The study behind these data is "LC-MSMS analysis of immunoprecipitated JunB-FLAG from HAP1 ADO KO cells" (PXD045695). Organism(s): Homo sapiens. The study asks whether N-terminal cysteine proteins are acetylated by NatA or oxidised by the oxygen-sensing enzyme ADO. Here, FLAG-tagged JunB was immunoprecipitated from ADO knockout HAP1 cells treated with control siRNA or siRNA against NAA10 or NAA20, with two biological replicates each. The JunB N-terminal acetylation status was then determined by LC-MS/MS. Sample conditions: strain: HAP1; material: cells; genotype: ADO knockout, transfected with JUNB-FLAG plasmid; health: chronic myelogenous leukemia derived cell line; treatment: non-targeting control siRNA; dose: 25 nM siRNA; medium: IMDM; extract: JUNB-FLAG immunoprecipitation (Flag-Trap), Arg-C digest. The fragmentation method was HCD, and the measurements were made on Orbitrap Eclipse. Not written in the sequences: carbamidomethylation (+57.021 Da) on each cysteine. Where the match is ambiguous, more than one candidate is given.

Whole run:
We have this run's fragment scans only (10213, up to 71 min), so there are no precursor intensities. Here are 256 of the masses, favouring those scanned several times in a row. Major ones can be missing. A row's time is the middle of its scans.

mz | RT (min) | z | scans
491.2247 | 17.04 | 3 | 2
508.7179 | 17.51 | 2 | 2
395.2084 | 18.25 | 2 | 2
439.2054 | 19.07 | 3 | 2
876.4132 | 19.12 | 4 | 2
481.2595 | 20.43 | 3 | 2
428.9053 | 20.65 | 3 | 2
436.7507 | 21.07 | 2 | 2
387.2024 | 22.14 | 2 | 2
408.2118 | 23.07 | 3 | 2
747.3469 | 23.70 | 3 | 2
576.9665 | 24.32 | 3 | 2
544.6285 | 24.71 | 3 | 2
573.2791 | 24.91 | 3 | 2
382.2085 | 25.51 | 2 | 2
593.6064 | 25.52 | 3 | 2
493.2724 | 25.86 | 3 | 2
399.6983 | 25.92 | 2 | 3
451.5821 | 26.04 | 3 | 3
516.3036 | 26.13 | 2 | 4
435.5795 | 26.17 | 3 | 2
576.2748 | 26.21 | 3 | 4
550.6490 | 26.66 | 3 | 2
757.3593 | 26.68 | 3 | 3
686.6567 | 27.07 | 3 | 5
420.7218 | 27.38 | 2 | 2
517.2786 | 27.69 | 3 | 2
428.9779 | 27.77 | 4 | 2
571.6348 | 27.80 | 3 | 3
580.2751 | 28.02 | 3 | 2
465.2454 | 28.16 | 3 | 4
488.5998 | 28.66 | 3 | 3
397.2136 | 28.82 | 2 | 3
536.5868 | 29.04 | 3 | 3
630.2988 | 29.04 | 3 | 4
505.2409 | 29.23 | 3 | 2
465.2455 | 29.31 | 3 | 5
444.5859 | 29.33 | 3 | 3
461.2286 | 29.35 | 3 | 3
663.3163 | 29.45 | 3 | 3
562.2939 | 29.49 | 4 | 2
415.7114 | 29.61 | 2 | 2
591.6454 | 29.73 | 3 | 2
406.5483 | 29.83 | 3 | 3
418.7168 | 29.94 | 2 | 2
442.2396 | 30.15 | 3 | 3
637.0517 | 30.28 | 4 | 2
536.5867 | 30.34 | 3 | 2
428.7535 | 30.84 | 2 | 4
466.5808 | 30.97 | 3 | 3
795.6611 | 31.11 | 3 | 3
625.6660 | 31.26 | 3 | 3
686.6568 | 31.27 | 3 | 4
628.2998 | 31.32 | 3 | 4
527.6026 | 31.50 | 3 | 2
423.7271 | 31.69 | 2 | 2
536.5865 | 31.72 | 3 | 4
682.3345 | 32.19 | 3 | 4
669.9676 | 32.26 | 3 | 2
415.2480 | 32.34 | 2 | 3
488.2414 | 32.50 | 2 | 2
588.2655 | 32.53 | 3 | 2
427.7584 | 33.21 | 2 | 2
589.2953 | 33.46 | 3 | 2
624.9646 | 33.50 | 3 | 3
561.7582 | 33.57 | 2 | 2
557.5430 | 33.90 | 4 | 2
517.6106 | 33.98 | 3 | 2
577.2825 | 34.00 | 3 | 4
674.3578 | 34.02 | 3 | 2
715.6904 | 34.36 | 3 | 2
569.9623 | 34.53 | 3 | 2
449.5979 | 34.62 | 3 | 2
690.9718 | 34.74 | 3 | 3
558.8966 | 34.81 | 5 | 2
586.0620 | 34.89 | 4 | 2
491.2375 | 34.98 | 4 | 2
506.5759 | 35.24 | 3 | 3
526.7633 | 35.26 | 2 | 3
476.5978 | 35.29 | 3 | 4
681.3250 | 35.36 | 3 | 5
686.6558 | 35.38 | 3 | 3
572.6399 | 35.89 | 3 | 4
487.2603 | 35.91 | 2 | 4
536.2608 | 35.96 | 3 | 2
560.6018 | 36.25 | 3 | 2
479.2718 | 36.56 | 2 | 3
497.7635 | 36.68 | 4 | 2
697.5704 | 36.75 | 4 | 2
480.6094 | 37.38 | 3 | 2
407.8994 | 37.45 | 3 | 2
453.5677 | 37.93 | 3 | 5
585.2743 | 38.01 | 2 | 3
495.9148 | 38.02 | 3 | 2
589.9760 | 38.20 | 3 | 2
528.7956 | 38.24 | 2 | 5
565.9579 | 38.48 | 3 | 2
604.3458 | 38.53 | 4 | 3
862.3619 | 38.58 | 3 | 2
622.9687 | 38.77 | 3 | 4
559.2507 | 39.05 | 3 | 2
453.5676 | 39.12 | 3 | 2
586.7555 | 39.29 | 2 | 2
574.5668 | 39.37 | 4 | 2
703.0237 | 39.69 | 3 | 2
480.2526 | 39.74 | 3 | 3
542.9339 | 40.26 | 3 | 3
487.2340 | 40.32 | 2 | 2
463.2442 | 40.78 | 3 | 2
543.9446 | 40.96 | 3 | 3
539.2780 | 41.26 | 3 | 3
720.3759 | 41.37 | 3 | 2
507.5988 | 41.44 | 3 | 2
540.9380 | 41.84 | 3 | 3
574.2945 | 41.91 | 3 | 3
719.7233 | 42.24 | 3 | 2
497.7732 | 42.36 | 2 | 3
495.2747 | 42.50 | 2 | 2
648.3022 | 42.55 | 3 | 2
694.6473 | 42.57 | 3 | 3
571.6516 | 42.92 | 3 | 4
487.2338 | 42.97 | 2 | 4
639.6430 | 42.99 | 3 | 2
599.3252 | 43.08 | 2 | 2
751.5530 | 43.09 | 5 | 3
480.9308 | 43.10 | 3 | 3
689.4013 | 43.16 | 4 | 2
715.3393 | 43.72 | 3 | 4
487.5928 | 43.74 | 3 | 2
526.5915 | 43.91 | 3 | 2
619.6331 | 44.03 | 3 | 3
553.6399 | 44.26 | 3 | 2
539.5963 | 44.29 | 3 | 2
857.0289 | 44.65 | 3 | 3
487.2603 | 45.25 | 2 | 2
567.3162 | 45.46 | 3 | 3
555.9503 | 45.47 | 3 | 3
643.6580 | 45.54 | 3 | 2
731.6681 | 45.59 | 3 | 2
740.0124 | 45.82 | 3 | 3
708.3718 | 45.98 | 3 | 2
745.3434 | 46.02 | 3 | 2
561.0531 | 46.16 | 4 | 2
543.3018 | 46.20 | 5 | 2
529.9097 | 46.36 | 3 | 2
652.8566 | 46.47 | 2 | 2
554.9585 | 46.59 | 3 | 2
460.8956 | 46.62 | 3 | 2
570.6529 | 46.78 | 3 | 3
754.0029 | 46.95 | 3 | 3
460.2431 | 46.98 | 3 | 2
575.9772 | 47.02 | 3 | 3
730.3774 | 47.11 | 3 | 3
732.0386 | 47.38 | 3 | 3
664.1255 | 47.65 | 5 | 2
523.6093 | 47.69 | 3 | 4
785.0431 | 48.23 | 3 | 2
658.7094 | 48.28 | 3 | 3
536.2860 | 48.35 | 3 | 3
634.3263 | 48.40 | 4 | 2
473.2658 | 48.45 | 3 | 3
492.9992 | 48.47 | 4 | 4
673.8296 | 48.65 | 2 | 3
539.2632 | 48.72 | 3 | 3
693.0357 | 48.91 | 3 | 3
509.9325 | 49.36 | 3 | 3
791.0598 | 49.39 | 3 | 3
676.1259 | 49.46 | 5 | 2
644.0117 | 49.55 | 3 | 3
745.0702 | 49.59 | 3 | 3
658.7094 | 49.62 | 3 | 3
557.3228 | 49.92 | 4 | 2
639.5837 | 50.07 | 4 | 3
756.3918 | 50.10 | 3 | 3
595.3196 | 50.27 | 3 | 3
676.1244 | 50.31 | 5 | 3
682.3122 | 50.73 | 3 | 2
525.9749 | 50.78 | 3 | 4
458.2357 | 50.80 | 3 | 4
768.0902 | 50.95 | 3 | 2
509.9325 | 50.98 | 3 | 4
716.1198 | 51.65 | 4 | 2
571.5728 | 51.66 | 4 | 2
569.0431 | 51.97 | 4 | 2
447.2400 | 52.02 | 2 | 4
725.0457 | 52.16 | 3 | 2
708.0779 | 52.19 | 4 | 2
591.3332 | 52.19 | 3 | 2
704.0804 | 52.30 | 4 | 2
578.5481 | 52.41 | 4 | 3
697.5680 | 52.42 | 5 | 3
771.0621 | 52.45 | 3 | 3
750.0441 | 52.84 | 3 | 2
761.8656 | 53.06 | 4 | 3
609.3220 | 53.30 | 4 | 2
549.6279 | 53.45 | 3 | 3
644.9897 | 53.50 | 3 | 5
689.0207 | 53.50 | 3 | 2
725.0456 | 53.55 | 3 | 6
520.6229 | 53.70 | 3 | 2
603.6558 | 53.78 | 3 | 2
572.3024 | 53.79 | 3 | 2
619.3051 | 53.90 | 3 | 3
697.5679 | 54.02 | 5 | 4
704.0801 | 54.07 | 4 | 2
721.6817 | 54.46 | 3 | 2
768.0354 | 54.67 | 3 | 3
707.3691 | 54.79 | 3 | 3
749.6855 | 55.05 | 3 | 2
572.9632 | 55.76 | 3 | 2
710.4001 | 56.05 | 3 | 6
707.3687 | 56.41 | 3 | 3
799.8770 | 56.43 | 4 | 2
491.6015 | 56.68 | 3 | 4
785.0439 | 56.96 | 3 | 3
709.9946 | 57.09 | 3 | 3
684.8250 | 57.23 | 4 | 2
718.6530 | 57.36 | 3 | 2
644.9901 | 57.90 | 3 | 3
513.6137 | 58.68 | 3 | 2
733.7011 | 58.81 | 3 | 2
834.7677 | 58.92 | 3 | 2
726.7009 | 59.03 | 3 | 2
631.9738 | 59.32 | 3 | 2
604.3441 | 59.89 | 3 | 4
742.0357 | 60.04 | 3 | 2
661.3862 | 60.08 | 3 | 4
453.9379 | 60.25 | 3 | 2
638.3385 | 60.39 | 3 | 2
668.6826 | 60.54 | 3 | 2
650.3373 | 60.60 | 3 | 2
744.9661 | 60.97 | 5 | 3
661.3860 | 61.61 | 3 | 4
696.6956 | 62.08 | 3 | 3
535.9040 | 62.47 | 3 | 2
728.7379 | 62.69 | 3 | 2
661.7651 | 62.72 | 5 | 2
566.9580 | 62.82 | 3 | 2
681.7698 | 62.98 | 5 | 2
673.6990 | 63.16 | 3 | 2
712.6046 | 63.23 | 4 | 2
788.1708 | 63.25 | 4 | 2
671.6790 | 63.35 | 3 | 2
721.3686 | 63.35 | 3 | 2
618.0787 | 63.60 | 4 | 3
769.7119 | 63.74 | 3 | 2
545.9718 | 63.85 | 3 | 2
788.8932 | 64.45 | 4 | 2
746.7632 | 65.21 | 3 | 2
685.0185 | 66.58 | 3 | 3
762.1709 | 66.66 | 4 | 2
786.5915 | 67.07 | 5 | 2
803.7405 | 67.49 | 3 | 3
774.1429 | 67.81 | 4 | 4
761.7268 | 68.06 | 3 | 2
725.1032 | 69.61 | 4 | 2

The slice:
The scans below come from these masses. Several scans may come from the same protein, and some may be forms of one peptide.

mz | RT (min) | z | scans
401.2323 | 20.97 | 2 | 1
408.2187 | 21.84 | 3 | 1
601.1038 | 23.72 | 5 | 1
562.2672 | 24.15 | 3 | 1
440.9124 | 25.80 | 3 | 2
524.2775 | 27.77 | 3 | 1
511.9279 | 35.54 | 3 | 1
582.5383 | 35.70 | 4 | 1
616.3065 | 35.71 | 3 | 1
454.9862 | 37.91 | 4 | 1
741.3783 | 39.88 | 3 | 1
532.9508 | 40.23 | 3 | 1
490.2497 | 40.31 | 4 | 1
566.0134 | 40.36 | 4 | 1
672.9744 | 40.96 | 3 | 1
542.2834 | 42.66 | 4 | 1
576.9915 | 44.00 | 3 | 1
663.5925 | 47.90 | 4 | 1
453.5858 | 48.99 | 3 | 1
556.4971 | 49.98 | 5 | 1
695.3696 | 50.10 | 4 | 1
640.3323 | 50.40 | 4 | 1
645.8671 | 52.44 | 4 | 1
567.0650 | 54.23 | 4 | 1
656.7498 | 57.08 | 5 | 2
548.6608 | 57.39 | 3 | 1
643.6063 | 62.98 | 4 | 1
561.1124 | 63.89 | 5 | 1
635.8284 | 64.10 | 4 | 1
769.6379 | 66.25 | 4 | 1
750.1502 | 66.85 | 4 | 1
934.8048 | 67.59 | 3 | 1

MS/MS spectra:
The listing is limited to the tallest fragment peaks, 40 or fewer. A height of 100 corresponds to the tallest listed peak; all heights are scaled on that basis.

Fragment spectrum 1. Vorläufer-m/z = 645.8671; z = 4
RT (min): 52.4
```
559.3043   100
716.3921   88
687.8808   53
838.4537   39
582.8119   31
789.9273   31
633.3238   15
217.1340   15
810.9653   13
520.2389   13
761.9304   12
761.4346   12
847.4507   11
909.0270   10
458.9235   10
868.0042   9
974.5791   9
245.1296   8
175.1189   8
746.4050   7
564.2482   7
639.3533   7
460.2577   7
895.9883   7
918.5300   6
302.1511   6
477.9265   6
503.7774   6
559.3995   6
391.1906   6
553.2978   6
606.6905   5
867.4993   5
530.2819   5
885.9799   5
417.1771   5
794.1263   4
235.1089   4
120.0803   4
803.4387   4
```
Ion assignments:
y1	175.1189
y3	391.1906
y4	520.2389
y5	633.3238
y6	746.4050
b14^2+	761.4346
b14^2+ isotope	761.9304
y21^3+	794.1263
b15^2+	810.9653
y7	847.4507
b16^2+	867.4993
b16^2+ isotope	868.0042
b17-H2O^2+	909.0270
b18^2+	974.5791
Call: SIIRNVKGPVREGDVLTLLESER
Assignment confidence: 90%
Protein: Small ribosomal subunit protein eS28 (RPS28, P62857)

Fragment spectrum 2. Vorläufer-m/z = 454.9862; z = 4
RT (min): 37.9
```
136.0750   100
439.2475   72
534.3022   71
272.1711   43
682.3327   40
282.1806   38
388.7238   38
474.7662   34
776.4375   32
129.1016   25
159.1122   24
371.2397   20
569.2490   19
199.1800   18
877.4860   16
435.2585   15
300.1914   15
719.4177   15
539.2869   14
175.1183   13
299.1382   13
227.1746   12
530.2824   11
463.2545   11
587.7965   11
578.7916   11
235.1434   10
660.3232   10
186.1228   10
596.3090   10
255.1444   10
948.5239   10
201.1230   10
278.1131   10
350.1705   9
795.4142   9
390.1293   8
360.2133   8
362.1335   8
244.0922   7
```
Ion assignments:
immonium Y	136.0750
y1	175.1183
y3^2+	186.1228
b2	201.1230
int(NE)	244.0922
y2-NH3	255.1444
y2	272.1711
int(YN)	278.1131
b3-H2O	282.1806
b3	300.1914
int(SVY)	350.1705
y6^2+	360.2133
y3	371.2397
y7^2+	388.7238
a4	435.2585
y8^2+	439.2475
b4	463.2545
y9^2+	474.7662
y10-H2O^2+	530.2824
y4	534.3022
y10^2+	539.2869
y11-NH3^2+	587.7965
y11^2+	596.3090
y6	719.4177
y7	776.4375
y8	877.4860
y9	948.5239
Call: ISVYYNEATGGKYVPR
Assignment confidence: 99%
Protein: Tubulin beta chain (TUBB, P07437)

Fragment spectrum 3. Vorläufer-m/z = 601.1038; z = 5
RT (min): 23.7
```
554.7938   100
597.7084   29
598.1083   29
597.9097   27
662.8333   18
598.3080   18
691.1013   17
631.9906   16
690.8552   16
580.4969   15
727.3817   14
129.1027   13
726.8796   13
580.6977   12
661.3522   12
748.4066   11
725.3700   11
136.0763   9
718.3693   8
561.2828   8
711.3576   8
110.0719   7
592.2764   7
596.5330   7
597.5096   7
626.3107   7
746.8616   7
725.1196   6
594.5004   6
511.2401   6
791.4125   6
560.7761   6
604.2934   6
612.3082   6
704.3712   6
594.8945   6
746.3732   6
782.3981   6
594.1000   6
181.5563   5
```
Ion assignments:
immonium H	110.0719
immonium Y	136.0763
b8^2+	511.2401
y9^2+	554.7938
b9^2+	560.7761
y14^3+	561.2828
parent-H2O^5+	597.5096
parent-NH3^5+	597.7084
parent-NH3^5+ isotope	597.9097
parent-NH3^5+ 2nd isotope	598.1083
parent-NH3^5+ 3rd isotope	598.3080
b10^2+	604.2934
y10^2+	612.3082
b16^3+	631.9906
y11^2+	662.8333
b12^2+	711.3576
y12-NH3^2+	718.3693
y12^2+	726.8796
y12^2+ isotope	727.3817
y13-NH3^2+	782.3981
Call: NKNRESYEVSLTQKTDPSVRPMHER
Assignment confidence: 90%
Protein: OCIA domain-containing protein 1 (OCIAD1, Q9NX40)

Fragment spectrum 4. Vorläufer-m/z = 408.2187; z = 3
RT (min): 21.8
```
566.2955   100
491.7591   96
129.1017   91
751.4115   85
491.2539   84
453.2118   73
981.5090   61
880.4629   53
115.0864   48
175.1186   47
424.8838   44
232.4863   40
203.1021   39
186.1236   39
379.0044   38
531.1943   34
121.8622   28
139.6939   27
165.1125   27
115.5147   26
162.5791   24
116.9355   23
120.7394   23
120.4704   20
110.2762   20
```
Ion assignments:
a2	115.0864
y1	175.1186
int(GK)	186.1236
y3	453.2118
y8^2+	491.2539
y8^2+ isotope	491.7591
y4	566.2955
y6	751.4115
y7	880.4629
y8	981.5090
Call: AAVTEGKLYDR
Assignment confidence: 99%
Protein: Calsyntenin-3 (CLSTN3, Q9BQT9)

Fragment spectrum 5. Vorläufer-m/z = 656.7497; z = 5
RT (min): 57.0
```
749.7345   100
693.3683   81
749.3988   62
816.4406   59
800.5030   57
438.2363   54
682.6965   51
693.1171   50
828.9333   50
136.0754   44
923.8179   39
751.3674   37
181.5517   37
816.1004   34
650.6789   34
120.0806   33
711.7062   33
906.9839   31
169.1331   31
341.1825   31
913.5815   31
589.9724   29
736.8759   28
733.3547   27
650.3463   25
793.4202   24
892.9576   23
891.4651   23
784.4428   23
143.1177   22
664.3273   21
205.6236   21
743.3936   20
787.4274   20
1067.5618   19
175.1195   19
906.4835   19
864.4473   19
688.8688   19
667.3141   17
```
Ion assignments:
a2	143.1177
y1	175.1195
int(PVGS)	341.1825
int(PVGSP)	438.2363
y17^3+	650.3463
y17^3+ isotope	650.6789
y18^3+	682.6965
y19^3+	711.7062
y20^3+	749.3988
y20^3+ isotope	749.7345
y14^2+	787.4274
y7	800.5030
y22^3+	816.1004
b9-H2O	816.4406
y15-H2O^2+	828.9333
y24^3+	891.4651
y16^2+	906.4835
y16^2+ isotope	906.9839
y8	913.5815
y25^3+	923.8179
Call: GLPVGSPPESIISPHHTSEDSELIAEAKLLR
Assignment confidence: 90%
Protein: Utrophin (UTRN, P46939)

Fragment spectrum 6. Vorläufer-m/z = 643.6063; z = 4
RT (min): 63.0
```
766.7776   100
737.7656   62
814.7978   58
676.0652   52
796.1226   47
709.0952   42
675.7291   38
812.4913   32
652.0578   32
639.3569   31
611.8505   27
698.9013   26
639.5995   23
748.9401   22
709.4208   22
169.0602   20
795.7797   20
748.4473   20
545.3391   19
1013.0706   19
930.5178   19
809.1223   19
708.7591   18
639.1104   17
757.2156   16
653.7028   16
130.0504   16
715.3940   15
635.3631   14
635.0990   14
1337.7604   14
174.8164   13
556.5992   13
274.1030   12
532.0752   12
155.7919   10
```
Ion assignments:
b1	130.0504
b2-H2O	169.0602
b3	274.1030
parent-H2O^4+	639.1104
parent-NH3^4+	639.3569
y17^3+	652.0578
y18^3+	675.7291
y18^3+ isotope	676.0652
y12^2+	698.9013
y19^3+	708.7591
y19^3+ isotope	709.0952
y20^3+	737.7656
y13^2+	748.4473
y21^3+	766.7776
y22^3+	795.7797
y14^2+	812.4913
y23^3+	814.7978
Call: (+42.01)-SGSSSVAAMKKVVQQLRLEAGLNR
Assignment confidence: 90%
Protein: Guanine nucleotide-binding protein G(I)/G(S)/G(O) subunit gamma-5 (GNG5, P63218)

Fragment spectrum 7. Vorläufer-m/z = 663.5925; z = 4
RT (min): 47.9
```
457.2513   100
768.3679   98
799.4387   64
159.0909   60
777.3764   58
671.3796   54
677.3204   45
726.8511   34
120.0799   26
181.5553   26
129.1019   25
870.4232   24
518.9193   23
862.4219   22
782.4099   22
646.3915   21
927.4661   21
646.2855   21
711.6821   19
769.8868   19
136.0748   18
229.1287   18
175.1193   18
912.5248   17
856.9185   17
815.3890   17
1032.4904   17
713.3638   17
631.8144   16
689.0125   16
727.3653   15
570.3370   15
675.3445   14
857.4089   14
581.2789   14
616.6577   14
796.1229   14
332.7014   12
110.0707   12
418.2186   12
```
Ion assignments:
immonium H	110.0707
immonium W	159.0909
y1	175.1193
y4^2+	229.1287
y4	457.2513
y5	570.3370
y6	671.3796
b13^2+	677.3204
b14^2+	726.8511
b15-H2O^2+	768.3679
b15^2+	777.3764
y7-NH3	782.4099
y7	799.4387
b16^2+	870.4232
y8	912.5248
b19-H2O^2+	1032.4904
Call: RAVTTLDGHGGQCVTWLQTLPQGR
Assignment confidence: 90%
Protein: Guanine nucleotide-binding protein subunit beta-like protein 1 (GNB1L, Q9BYB4)

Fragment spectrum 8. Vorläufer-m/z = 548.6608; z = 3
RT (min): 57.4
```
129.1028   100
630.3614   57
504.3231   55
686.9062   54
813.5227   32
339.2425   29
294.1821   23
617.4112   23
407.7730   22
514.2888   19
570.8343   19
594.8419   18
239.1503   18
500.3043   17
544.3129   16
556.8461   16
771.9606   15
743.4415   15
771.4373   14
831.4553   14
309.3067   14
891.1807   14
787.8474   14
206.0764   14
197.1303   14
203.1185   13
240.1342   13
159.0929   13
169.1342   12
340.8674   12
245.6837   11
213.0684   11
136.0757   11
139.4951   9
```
Ion assignments:
immonium Y	136.0757
immonium W	159.0929
b2-H2O	239.1503
b2-NH3	240.1342
y2	294.1821
int(PLK)	339.2425
y8^2+	500.3043
y4	504.3231
b8^2+	514.2888
b9^2+	570.8343
y5	617.4112
y7	813.5227
b6	831.4553
Call: KQPKYWPVIPLKF
Assignment confidence: 90%
Protein: Gem-associated protein 8 (GEMIN8, Q9NWZ8)

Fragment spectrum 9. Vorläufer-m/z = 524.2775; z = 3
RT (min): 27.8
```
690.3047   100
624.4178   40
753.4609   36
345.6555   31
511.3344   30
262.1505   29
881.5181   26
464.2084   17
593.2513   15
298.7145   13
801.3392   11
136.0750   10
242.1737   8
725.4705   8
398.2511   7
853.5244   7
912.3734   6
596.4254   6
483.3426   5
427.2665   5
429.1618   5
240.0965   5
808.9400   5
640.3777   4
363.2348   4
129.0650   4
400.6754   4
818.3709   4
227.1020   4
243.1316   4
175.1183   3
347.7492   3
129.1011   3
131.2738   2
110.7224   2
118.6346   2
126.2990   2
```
Ion assignments:
y1	175.1183
int(PE)	227.1020
int(LE)	243.1316
y2	262.1505
y6^2+	345.6555
b3	398.2511
y7-H2O^2+	400.6754
int(PESD)	429.1618
y4	464.2084
a4	483.3426
b4	511.3344
y5	593.2513
a5	596.4254
b5	624.4178
y6	690.3047
a6	725.4705
b6	753.4609
y7-NH3	801.3392
a7	853.5244
b7	881.5181
Call: LRQLLEQPESDSR
Assignment confidence: 99%
Protein: Utrophin (UTRN, P46939)

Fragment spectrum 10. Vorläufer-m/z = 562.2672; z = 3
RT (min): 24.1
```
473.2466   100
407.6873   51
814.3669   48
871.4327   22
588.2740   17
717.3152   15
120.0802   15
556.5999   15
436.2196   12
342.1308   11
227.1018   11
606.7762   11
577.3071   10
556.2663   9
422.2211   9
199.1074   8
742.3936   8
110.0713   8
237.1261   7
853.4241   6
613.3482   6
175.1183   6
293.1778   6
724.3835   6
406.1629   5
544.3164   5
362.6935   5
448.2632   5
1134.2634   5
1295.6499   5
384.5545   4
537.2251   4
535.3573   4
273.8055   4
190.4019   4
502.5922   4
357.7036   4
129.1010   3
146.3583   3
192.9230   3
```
Ion assignments:
immonium H	110.0713
immonium F	120.0802
y1	175.1183
int(EP-CO)	199.1074
int(EP)	227.1018
y4^2+	237.1261
int(PED)	342.1308
b6-H2O^2+	362.6935
int(FEE)	406.1629
y7^2+	407.6873
b7^2+	436.2196
b4-H2O	448.2632
y4	473.2466
parent-H2O^3+	556.2663
parent-NH3^3+	556.5999
y5	588.2740
b10^2+	606.7762
b5	613.3482
y6	717.3152
b6-H2O	724.3835
b6	742.3936
y7	814.3669
b7-H2O	853.4241
b7	871.4327
Call: HSKLFEEPEDPSNR
Assignment confidence: 99%
Protein: Serine/threonine-protein phosphatase 2A 55 kDa regulatory subunit B alpha isoform (PPP2R2A, P63151) (or a close relative)

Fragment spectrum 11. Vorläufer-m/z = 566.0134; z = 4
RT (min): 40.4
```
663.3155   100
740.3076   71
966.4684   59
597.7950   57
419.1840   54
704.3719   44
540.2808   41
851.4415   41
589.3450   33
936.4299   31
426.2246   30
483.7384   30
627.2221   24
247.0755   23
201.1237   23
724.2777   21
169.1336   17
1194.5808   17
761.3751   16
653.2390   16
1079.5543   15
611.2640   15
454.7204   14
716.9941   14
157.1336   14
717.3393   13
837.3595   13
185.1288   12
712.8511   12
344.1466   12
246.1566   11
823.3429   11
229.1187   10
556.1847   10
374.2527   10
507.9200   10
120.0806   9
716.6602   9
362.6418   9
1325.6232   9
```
Ion assignments:
immonium F	120.0806
a2	157.1336
b2	185.1288
int(DL-CO)	201.1237
int(DL)	229.1187
y2	246.1566
int(MD)	247.0755
int(DLD)	344.1466
y3	374.2527
b7^2+	419.1840
y7^2+	426.2246
y8^2+	483.7384
y13^3+	507.9200
y9^2+	540.2808
int(CHEE)	556.1847
y5	589.3450
y10^2+	597.7950
b5	611.2640
y11^2+	663.3155
y6	704.3719
y12^2+	712.8511
y18^3+	716.6602
y18^3+ isotope	716.9941
b6	740.3076
y13^2+	761.3751
b7	837.3595
y7	851.4415
b8	936.4299
y8	966.4684
y9	1079.5543
y10	1194.5808
y11	1325.6232
Call: IACHEEPVMDLDFDSQKAR
Assignment confidence: 99%
Protein: Guanine nucleotide-binding protein subunit beta-like protein 1 (GNB1L, Q9BYB4)

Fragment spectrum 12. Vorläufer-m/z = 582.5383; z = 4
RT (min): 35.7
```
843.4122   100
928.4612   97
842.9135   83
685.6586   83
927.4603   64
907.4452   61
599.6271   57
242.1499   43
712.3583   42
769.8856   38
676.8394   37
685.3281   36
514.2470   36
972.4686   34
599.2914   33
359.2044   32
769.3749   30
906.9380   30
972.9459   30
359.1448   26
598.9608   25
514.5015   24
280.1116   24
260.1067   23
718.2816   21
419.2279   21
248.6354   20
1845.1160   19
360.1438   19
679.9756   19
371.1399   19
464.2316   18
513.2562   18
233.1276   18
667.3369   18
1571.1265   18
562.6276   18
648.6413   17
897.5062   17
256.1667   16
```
Ion assignments:
y4^2+	248.6354
b3	256.1667
y3	359.2044
y14^3+	513.2562
y17^3+	648.6413
y12^2+	676.8394
y13^2+	712.3583
y14^2+	769.3749
y15^2+	842.9135
y15^2+ isotope	843.4122
y16^2+	906.9380
b17-H2O^2+	907.4452
y17^2+	972.4686
Call: AALQMQFNAAERETNGVHPSR
Assignment confidence: 90%
Protein: Palladin (PALLD, Q8WX93)

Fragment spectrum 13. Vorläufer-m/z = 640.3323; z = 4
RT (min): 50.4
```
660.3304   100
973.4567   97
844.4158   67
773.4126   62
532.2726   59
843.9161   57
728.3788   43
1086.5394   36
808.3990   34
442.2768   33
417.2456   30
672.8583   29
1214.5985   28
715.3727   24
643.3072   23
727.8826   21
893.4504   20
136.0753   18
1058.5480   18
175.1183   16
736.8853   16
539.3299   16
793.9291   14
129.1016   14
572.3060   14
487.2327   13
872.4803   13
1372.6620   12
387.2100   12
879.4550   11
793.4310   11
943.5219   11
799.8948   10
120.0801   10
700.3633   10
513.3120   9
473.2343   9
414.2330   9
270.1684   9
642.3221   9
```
Ion assignments:
y1	175.1183
y6^2+	387.2100
int(KDAV)	414.2330
y3	417.2456
b4	442.2768
b9^2+	487.2327
b5	513.3120
y4	532.2726
y15^3+	572.3060
y5-H2O	642.3221
y5-NH3	643.3072
y5	660.3304
y12^2+	672.8583
b7	715.3727
y13-H2O^2+	727.8826
y13-NH3^2+	728.3788
y13^2+	736.8853
y6	773.4126
y14^2+	793.4310
y14^2+ isotope	793.9291
b15^2+	808.3990
b16^2+	843.9161
b8	844.4158
y7	872.4803
b17^2+	893.4504
y8	943.5219
b9	973.4567
y9	1058.5480
b10	1086.5394
b11	1214.5985
b13	1372.6620
Call: TARIASDEEIQGTKDAVIQDLER
Assignment confidence: 99%
Protein: Palladin (PALLD, Q8WX93)

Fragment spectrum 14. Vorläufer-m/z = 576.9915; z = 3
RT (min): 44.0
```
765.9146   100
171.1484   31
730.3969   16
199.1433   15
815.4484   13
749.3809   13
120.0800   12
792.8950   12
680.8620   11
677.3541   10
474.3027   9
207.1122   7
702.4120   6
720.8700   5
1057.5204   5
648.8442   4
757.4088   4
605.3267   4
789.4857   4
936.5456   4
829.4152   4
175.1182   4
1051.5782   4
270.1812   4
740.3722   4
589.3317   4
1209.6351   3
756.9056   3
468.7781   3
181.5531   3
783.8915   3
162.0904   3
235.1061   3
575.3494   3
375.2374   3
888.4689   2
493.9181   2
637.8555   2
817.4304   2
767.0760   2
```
Ion assignments:
a2	171.1484
y1	175.1182
b2	199.1433
b3	270.1812
y4	474.3027
y5	589.3317
y12^2+	680.8620
y6	702.4120
y13^2+	730.3969
y14-H2O^2+	756.9056
y14-NH3^2+	757.4088
y14^2+	765.9146
y15^2+	815.4484
y7	817.4304
y8	888.4689
Call: VVAVSRTQADLDSLVR
Assignment confidence: 99%
Protein: L-xylulose reductase (DCXR, Q7Z4W1)

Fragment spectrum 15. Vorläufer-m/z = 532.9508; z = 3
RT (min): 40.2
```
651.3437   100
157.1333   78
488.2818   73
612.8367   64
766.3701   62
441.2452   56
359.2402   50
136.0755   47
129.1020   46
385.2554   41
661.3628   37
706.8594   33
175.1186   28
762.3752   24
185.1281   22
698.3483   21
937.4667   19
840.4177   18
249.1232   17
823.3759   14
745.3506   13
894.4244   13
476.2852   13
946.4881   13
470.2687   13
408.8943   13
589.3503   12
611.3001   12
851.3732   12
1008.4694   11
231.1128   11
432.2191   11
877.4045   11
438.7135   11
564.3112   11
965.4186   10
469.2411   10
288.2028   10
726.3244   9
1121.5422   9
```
Ion assignments:
immonium Y	136.0755
a2	157.1333
y1	175.1186
b2	185.1281
y2	288.2028
y3	359.2402
y7-H2O^2+	438.7135
y4-H2O	470.2687
b4	476.2852
y4	488.2818
y5	651.3437
y11-NH3^2+	698.3483
y11^2+	706.8594
y6	766.3701
y7-NH3	877.4045
y7	894.4244
b8	946.4881
y8	1008.4694
y9	1121.5422
Call: AIKYLNQDYEALR
Assignment confidence: 99%
Protein: Calpain-2 catalytic subunit (CAPN2, P17655)

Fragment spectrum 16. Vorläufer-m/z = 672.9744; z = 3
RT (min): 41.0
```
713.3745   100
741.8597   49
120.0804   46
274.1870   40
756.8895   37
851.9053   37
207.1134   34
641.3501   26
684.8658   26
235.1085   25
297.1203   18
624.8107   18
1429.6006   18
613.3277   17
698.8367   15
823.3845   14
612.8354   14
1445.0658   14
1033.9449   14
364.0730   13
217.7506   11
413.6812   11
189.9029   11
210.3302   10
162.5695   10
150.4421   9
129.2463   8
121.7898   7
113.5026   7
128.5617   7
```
Ion assignments:
immonium F	120.0804
y2	274.1870
b3-H2O	297.1203
y11^2+	624.8107
y13^2+	741.8597
y14^2+	823.3845
y15^2+	851.9053
Call: EGQGYSFVSRGEMEADVR
Assignment confidence: 90%
Protein: MAGUK p55 subfamily member 2 (MPP2, Q14168)

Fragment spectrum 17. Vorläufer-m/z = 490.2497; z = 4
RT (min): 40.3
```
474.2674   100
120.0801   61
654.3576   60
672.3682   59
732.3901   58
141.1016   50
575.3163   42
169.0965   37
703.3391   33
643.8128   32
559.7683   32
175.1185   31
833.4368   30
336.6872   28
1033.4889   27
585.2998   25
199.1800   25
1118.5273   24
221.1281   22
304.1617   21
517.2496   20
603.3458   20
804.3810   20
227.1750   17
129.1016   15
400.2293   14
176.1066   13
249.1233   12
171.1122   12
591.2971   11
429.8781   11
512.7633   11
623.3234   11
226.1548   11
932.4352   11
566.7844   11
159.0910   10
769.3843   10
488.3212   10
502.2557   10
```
Ion assignments: none
Call: unassigned

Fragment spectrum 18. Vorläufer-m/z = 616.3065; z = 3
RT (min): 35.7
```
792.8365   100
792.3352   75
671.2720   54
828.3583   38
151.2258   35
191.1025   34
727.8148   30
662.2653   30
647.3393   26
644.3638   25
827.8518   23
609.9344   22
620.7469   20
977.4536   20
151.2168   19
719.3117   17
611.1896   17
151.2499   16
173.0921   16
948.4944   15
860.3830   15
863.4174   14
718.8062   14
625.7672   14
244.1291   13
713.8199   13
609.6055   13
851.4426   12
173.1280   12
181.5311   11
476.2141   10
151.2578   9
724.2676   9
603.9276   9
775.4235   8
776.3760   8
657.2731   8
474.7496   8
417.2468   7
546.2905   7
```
Ion assignments:
a2	173.1280
y3	417.2468
y4	546.2905
b6	644.3638
y5	647.3393
y6	776.3760
y7	863.4174
y8	977.4536
Call: SLKSLDPENSETELER
Assignment confidence: 90%
Protein: Shootin-1 (SHTN1, A0MZ66)

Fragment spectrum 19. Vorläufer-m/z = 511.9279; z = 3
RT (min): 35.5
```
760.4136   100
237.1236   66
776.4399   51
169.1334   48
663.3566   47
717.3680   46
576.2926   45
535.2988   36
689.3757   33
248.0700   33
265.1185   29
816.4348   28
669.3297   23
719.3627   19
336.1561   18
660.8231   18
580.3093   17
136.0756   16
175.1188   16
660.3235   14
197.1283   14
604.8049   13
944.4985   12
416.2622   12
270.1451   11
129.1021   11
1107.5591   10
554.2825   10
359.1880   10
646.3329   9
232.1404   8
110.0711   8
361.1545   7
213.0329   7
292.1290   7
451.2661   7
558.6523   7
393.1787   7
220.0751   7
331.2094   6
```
Ion assignments:
immonium H	110.0711
immonium Y	136.0756
a2	169.1334
y1	175.1188
b2	197.1283
y5^2+	359.1880
int(TYQ)	393.1787
y3	451.2661
y8^2+	554.2825
y4	580.3093
y9^2+	604.8049
y10-H2O^2+	660.3235
y10-H2O^2+ isotope	660.8231
y10^2+	669.3297
y5	717.3680
y6	816.4348
y7	944.4985
y8	1107.5591
Call: PVETYQVHEYLR
Assignment confidence: 99%
Protein: Serine/threonine-protein phosphatase 2A 55 kDa regulatory subunit B alpha isoform (PPP2R2A, P63151)

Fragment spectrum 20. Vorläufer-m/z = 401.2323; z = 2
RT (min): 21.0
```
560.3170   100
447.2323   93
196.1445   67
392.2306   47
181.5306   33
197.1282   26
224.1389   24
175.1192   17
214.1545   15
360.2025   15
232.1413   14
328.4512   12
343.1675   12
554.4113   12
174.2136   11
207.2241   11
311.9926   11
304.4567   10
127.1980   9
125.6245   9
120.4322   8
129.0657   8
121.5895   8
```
Ion assignments:
y1	175.1192
a2	214.1545
b2-H2O	224.1389
y2	232.1413
y3	360.2025
parent-H2O^2+	392.2306
y4	447.2323
y5	560.3170
Call: QLLSQGR
Assignment confidence: 99%
Protein: Guanine nucleotide-binding protein subunit beta-like protein 1 (GNB1L, Q9BYB4)

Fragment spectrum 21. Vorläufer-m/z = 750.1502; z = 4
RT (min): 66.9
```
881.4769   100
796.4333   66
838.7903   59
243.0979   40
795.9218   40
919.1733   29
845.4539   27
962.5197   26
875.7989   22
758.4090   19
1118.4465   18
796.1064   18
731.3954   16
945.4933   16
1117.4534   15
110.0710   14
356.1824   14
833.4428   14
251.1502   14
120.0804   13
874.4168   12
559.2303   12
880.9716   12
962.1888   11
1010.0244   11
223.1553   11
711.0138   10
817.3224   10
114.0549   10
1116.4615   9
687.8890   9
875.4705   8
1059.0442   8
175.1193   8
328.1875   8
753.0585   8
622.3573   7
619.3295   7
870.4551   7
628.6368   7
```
Ion assignments:
b1	114.0549
y1	175.1193
b2	243.0979
a3	328.1875
b3	356.1824
b10^2+	619.3295
y10^2+	622.3573
y11^2+	687.8890
y12^2+	731.3954
y19^3+	758.4090
y13^2+	795.9218
y20^3+	796.1064
y21^3+	838.7903
y14^2+	845.4539
y15^2+	880.9716
b7	881.4769
y23^3+	919.1733
y16^2+	945.4933
y24^3+	962.1888
y24^3+ isotope	962.5197
y18^2+	1059.0442
Call: (+42.01)-AELQQLRVQEAVESMVKSLERENIR
Assignment confidence: 99%
Protein: Protein FAM136A (FAM136A, Q96C01)

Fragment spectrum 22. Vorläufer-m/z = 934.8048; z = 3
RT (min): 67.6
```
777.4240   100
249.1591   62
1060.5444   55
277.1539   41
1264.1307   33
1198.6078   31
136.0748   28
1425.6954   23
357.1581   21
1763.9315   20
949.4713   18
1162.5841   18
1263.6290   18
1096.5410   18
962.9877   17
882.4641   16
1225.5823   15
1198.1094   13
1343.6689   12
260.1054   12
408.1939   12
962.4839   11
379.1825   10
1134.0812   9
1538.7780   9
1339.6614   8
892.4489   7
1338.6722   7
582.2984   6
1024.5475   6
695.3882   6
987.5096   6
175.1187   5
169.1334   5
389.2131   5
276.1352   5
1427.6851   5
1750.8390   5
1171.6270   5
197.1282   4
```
Ion assignments:
immonium Y	136.0748
int(PV-CO)	169.1334
y1	175.1187
int(PV)	197.1282
a2	249.1591
int(VC)	260.1054
int(AGF)	276.1352
b2	277.1539
int(PVC)	357.1581
y7^2+	389.2131
b3	408.1939
int(PVCPKL)	695.3882
y7	777.4240
y16^2+	882.4641
y8	892.4489
y9	949.4713
y17^2+	962.4839
y17^2+ isotope	962.9877
y19^2+	1060.5444
y10	1096.5410
y20^2+	1134.0812
y21^2+	1162.5841
y22^2+	1198.1094
y22^2+ isotope	1198.6078
y11	1225.5823
y23^2+	1263.6290
y23^2+ isotope	1264.1307
y12	1338.6722
y13	1425.6954
y14	1538.7780
y16	1763.9315
Call: YIMAGFPVCPKLSLEFGDPASSLFR
Assignment confidence: 99%
Protein: 2',5'-phosphodiesterase 12 (PDE12, Q6L8Q7)

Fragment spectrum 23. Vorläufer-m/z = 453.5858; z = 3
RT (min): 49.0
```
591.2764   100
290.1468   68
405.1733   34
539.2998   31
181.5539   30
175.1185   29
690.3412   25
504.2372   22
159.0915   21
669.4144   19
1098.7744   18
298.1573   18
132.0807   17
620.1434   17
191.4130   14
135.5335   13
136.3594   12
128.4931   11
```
Ion assignments:
immonium W	159.0915
y1	175.1185
y2	290.1468
b2-NH3	298.1573
y3	405.1733
y4	504.2372
y5	591.2764
b5	669.4144
y6	690.3412
Call: WKLLQVSVDDR
Assignment confidence: 99%
Protein: Utrophin (UTRN, P46939)

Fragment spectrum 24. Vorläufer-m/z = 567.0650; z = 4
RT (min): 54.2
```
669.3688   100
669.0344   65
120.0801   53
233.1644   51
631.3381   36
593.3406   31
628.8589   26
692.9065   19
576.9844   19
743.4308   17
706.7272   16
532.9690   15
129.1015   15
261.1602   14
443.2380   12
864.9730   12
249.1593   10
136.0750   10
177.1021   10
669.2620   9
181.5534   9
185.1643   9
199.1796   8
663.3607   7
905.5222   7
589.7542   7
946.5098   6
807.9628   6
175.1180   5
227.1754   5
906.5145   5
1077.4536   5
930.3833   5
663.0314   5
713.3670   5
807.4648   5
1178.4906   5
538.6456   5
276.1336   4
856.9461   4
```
Ion assignments:
immonium F	120.0801
immonium Y	136.0750
y1	175.1180
int(LL-CO)	199.1796
int(LL)	227.1754
a2	233.1644
b2	261.1602
y14^3+	538.6456
y15^3+	576.9844
y10^2+	593.3406
y11^2+	628.8589
y16^3+	631.3381
y17^3+	669.0344
y17^3+ isotope	669.3688
y12^2+	692.9065
y18^3+	706.7272
y13^2+	743.4308
y14^2+	807.4648
y14^2+ isotope	807.9628
y15^2+	864.9730
y16^2+	946.5098
Call: FLLYDQTKAPPFVARETLR
Assignment confidence: 99%
Protein: Polymerase delta-interacting protein 2 (POLDIP2, Q9Y2S7)

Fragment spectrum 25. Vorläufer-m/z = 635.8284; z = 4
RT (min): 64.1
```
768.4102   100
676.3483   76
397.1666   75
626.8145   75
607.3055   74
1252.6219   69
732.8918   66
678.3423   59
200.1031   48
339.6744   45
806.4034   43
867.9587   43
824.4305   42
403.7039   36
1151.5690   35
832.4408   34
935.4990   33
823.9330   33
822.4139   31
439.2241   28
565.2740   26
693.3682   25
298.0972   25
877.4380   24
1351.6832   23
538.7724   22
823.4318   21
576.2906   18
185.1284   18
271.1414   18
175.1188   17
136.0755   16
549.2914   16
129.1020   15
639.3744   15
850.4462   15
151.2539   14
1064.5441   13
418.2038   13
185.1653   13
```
Ion assignments:
y1	175.1188
int(LA)	185.1284
int(AQ)	200.1031
int(AQA)	271.1414
b2	298.0972
b6^2+	339.6744
b3	397.1666
b7^2+	403.7039
y3	418.2038
b8^2+	439.2241
b10^2+	538.7724
y4	565.2740
y9^2+	576.2906
b5	607.3055
y10^2+	626.8145
y11^2+	676.3483
b6	678.3423
y5	693.3682
y12^2+	732.8918
y13^2+	768.4102
b7	806.4034
y6	822.4139
y14-H2O^2+	823.4318
y14-NH3^2+	823.9330
y14-NH3^2+ isotope	824.4305
y14^2+	832.4408
y15^2+	867.9587
b8	877.4380
y7	935.4990
y8	1064.5441
y9	1151.5690
y10	1252.6219
y11	1351.6832
Call: CHVPLAQAQALVTSELEKFQDR
Assignment confidence: 99%
Protein: Protein FAM136A (FAM136A, Q96C01)

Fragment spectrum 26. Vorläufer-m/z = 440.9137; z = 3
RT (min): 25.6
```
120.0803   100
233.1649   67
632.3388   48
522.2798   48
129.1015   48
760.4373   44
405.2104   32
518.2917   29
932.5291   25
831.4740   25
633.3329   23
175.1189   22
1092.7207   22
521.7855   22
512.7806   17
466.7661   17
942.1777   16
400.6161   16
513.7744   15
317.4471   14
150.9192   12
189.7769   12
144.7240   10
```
Ion assignments:
immonium F	120.0803
y1	175.1189
a2	233.1649
y3	405.2104
y8^2+	466.7661
y4	518.2917
y9-H2O^2+	521.7855
y9-NH3^2+	522.2798
y5	632.3388
y6	760.4373
y7	831.4740
y8	932.5291
Call: FLQTAKNITER
Assignment confidence: 99%
Protein: E3 ubiquitin-protein ligase Midline-1 (MID1, O15344)

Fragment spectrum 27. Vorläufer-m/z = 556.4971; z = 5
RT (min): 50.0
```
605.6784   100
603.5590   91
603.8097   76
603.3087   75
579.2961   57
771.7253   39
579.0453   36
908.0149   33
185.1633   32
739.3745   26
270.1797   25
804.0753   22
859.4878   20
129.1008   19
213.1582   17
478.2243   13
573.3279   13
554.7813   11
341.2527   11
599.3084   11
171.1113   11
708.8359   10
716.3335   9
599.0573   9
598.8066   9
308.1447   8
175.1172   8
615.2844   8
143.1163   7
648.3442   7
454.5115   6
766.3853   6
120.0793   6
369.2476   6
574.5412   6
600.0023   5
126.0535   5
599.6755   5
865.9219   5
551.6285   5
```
Ion assignments:
immonium F	120.0793
y1	175.1172
a2	185.1633
b2	213.1582
b3	270.1797
y5^2+	308.1447
a4	341.2527
b4	369.2476
y4	478.2243
y5	615.2844
y12^2+	708.8359
y6	716.3335
y18^3+	739.3745
y19^3+	771.7253
y20^3+	804.0753
y14^2+	865.9219
Call: VLGVPPPQIFWKKENESLTHSTDR
Assignment confidence: 90%
Protein: Palladin (PALLD, Q8WX93)

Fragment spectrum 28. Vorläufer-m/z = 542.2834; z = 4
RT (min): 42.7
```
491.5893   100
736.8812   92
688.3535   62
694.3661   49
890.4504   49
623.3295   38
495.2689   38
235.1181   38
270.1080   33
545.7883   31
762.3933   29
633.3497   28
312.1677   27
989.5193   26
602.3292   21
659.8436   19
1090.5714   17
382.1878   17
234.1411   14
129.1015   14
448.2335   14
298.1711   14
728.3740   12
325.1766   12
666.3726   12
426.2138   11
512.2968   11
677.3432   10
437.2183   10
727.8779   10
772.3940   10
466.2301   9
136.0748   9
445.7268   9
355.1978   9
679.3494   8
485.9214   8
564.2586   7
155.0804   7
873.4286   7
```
Ion assignments:
int(PG)	155.0804
b2	235.1181
int(PGD)	270.1080
b5^2+	312.1677
b3	382.1878
y7-NH3^2+	437.2183
y7^2+	445.7268
y3	448.2335
y13^3+	491.5893
b4	495.2689
y9^2+	545.7883
y10^2+	602.3292
b5	623.3295
y5	633.3497
y11^2+	659.8436
a6	666.3726
b6-NH3	677.3432
y12-H2O^2+	679.3494
y12^2+	688.3535
b6	694.3661
y13-H2O^2+	727.8779
y13-H2O^2+ isotope	728.3740
y13^2+	736.8812
y6	762.3933
y14^2+	772.3940
y7-NH3	873.4286
y7	890.4504
y8	989.5193
y9	1090.5714
Call: PHFLQAPGDLTVQEGKLCR
Assignment confidence: 99%
Protein: Palladin (PALLD, Q8WX93)

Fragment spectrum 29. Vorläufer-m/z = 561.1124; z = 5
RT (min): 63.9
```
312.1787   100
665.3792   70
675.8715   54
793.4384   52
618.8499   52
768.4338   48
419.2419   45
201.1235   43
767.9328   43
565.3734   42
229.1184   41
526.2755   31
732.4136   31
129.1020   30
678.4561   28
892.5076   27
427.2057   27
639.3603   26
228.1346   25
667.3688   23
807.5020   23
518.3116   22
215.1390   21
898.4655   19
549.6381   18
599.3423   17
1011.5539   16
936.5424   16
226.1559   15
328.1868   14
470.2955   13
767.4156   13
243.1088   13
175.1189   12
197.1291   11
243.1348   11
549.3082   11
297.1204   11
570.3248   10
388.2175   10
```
Ion assignments:
y1	175.1189
a2	215.1390
int(PK)	226.1559
int(IN)	228.1346
int(NQ)	243.1088
b2	243.1348
y2	312.1787
y3	427.2057
int(KVLE)	470.2955
y4	526.2755
b5-H2O	565.3734
b10^2+	570.3248
y10^2+	618.8499
y5	639.3603
y11^2+	675.8715
b6-H2O	678.4561
y12^2+	732.4136
y6	767.4156
y13^2+	767.9328
y13^2+ isotope	768.4338
b7-H2O	807.5020
y7	898.4655
b8-H2O	936.5424
Call: ELIKVLEEANQAINPKLMQLVDHR
Assignment confidence: 99%
Protein: Probable ATP-dependent RNA helicase DDX17 (DDX17, Q92841)
Looks chimeric with: DIVQFVPFR, 2+, precursor 560.81. Ions: b2 229.1184, b3 328.1868, y3 419.2419, y4 518.3116, y5 665.3792, y6 793.4384, y7 892.5076

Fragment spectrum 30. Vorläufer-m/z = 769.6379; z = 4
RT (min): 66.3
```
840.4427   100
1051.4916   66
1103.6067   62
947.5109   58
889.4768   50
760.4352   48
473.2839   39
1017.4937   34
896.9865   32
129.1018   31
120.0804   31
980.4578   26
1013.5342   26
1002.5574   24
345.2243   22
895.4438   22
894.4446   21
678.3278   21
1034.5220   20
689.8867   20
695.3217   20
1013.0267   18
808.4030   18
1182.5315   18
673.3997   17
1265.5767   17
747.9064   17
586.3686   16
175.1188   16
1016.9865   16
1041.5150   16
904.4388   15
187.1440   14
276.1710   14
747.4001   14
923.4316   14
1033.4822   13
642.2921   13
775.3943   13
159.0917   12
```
Ion assignments:
immonium F	120.0804
immonium W	159.0917
y1	175.1188
b2	276.1710
y3	345.2243
y4	473.2839
y5	586.3686
b12^2+	642.2921
y6	673.3997
y12^2+	689.8867
b6	695.3217
y13^2+	747.4001
y13^2+ isotope	747.9064
y7	760.4352
b7	808.4030
y14^2+	840.4427
y8	889.4768
y15^2+	896.9865
b8	923.4316
y16^2+	947.5109
b9	980.4578
y9	1002.5574
y17^2+	1013.0267
y17^2+ isotope	1013.5342
b10-H2O	1033.4822
b10	1051.4916
y10	1103.6067
b11	1182.5315
b12-H2O	1265.5767
Call: KFCTTGIDGAMTIWDFKTLESSIQGLR
Assignment confidence: 99%
Protein: Actin-related protein 2/3 complex subunit 1A (ARPC1A, Q92747)

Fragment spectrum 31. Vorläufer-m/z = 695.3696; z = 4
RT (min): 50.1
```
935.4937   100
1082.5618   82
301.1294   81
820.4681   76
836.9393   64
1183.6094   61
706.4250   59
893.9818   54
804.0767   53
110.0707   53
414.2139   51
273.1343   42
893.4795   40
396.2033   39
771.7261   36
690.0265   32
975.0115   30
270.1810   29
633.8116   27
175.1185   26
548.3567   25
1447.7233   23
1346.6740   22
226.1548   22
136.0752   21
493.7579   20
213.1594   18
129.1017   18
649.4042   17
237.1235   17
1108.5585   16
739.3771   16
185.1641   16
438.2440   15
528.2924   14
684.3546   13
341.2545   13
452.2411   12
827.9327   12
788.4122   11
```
The same neutral mass as scan 27, at another charge and at about the same time. Shared peaks include scan 27's b2, b3, y1, y18^3+, y19^3+ and y20^3+.
Ion assignments:
immonium H	110.0707
y1	175.1185
a2	185.1641
b2	213.1594
b3	270.1810
y18^3+	739.3771
y19^3+	771.7261
y20^3+	804.0767
y18^2+	1108.5585
Call: VLGVPPPQIFWKKENESLTHSTDR
Assignment confidence: 90%
Protein: Palladin (PALLD, Q8WX93)

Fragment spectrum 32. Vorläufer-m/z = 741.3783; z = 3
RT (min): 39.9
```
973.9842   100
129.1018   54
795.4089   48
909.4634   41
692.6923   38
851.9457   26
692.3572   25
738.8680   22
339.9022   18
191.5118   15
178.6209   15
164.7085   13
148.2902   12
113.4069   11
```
Ion assignments:
y17^3+	692.3572
y17^3+ isotope	692.6923
y12^2+	738.8680
y13^2+	795.4089
y14^2+	851.9457
y15^2+	909.4634
y16^2+	973.9842
Call: FKEDLLNNGQPRLTYEER
Assignment confidence: 90%
Protein: Palladin (PALLD, Q8WX93)

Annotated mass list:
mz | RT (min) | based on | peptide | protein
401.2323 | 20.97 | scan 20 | QLLSQGR | GNB1L
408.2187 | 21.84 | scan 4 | AAVTEGKLYDR | CLSTN3
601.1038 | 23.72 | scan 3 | NKNRESYEVSLTQKTDPSVRPMHER | OCIAD1
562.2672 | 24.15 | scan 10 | HSKLFEEPEDPSNR | PPP2R2A (or a close relative)
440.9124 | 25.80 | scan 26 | FLQTAKNITER | MID1
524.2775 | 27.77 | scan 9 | LRQLLEQPESDSR | UTRN
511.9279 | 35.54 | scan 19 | PVETYQVHEYLR | PPP2R2A
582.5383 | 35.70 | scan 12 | AALQMQFNAAERETNGVHPSR | PALLD
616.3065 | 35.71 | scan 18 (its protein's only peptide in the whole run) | SLKSLDPENSETELER | SHTN1 (rests on one peptide)
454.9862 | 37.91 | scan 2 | ISVYYNEATGGKYVPR | TUBB
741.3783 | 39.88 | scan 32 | FKEDLLNNGQPRLTYEER | PALLD
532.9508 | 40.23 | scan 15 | AIKYLNQDYEALR | CAPN2
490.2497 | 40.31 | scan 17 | unlabelled | -
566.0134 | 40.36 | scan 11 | IACHEEPVMDLDFDSQKAR | GNB1L
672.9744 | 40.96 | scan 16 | EGQGYSFVSRGEMEADVR | MPP2
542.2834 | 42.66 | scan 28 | PHFLQAPGDLTVQEGKLCR | PALLD
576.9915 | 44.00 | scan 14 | VVAVSRTQADLDSLVR | DCXR
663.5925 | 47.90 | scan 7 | RAVTTLDGHGGQCVTWLQTLPQGR | GNB1L
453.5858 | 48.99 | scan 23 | WKLLQVSVDDR | UTRN
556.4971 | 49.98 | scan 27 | VLGVPPPQIFWKKENESLTHSTDR | PALLD
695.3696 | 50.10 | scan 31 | VLGVPPPQIFWKKENESLTHSTDR | PALLD
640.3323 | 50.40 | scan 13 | TARIASDEEIQGTKDAVIQDLER | PALLD
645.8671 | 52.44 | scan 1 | SIIRNVKGPVREGDVLTLLESER | RPS28
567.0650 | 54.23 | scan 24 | FLLYDQTKAPPFVARETLR | POLDIP2
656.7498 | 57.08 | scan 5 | GLPVGSPPESIISPHHTSEDSELIAEAKLLR | UTRN
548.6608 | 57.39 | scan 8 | KQPKYWPVIPLKF | GEMIN8
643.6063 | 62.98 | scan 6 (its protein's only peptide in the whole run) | (+42.01)-SGSSSVAAMKKVVQQLRLEAGLNR | GNG5 (rests on one peptide)
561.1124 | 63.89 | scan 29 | ELIKVLEEANQAINPKLMQLVDHR | DDX17
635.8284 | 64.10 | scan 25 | CHVPLAQAQALVTSELEKFQDR | FAM136A
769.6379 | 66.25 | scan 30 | KFCTTGIDGAMTIWDFKTLESSIQGLR | ARPC1A
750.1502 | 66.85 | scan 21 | (+42.01)-AELQQLRVQEAVESMVKSLERENIR | FAM136A
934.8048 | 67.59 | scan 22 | YIMAGFPVCPKLSLEFGDPASSLFR | PDE12

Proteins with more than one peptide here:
- Scans 5, 9 and 23: 3 peptides of Utrophin (UTRN, P46939). These scans cover residues 2781-2791, 3292-3322 and 3349-3361 of its 3433 residues.
- Scans 7, 11 and 20: 3 peptides of Guanine nucleotide-binding protein subunit beta-like protein 1 (GNB1L, Q9BYB4). These scans cover residues 58-88 and 204-222 of its 327 residues.
- Scans 10 and 19: 2 peptides of Serine/threonine-protein phosphatase 2A 55 kDa regulatory subunit B alpha isoform (PPP2R2A, P63151). These scans cover residues 265-278 and 319-330 of its 447 residues. 1 of the peptides could also come from a close relative.
- Scans 12, 13, 27, 28, 31 and 32: 5 peptides of Palladin (PALLD, Q8WX93). These scans cover residues 597-617, 888-910, 914-931, 1135-1153 and 1257-1280 of its 1383 residues.
- Scans 21 and 25: 2 peptides of Protein FAM136A (FAM136A, Q96C01). These scans cover residues 2-26 and 57-78 of its 138 residues.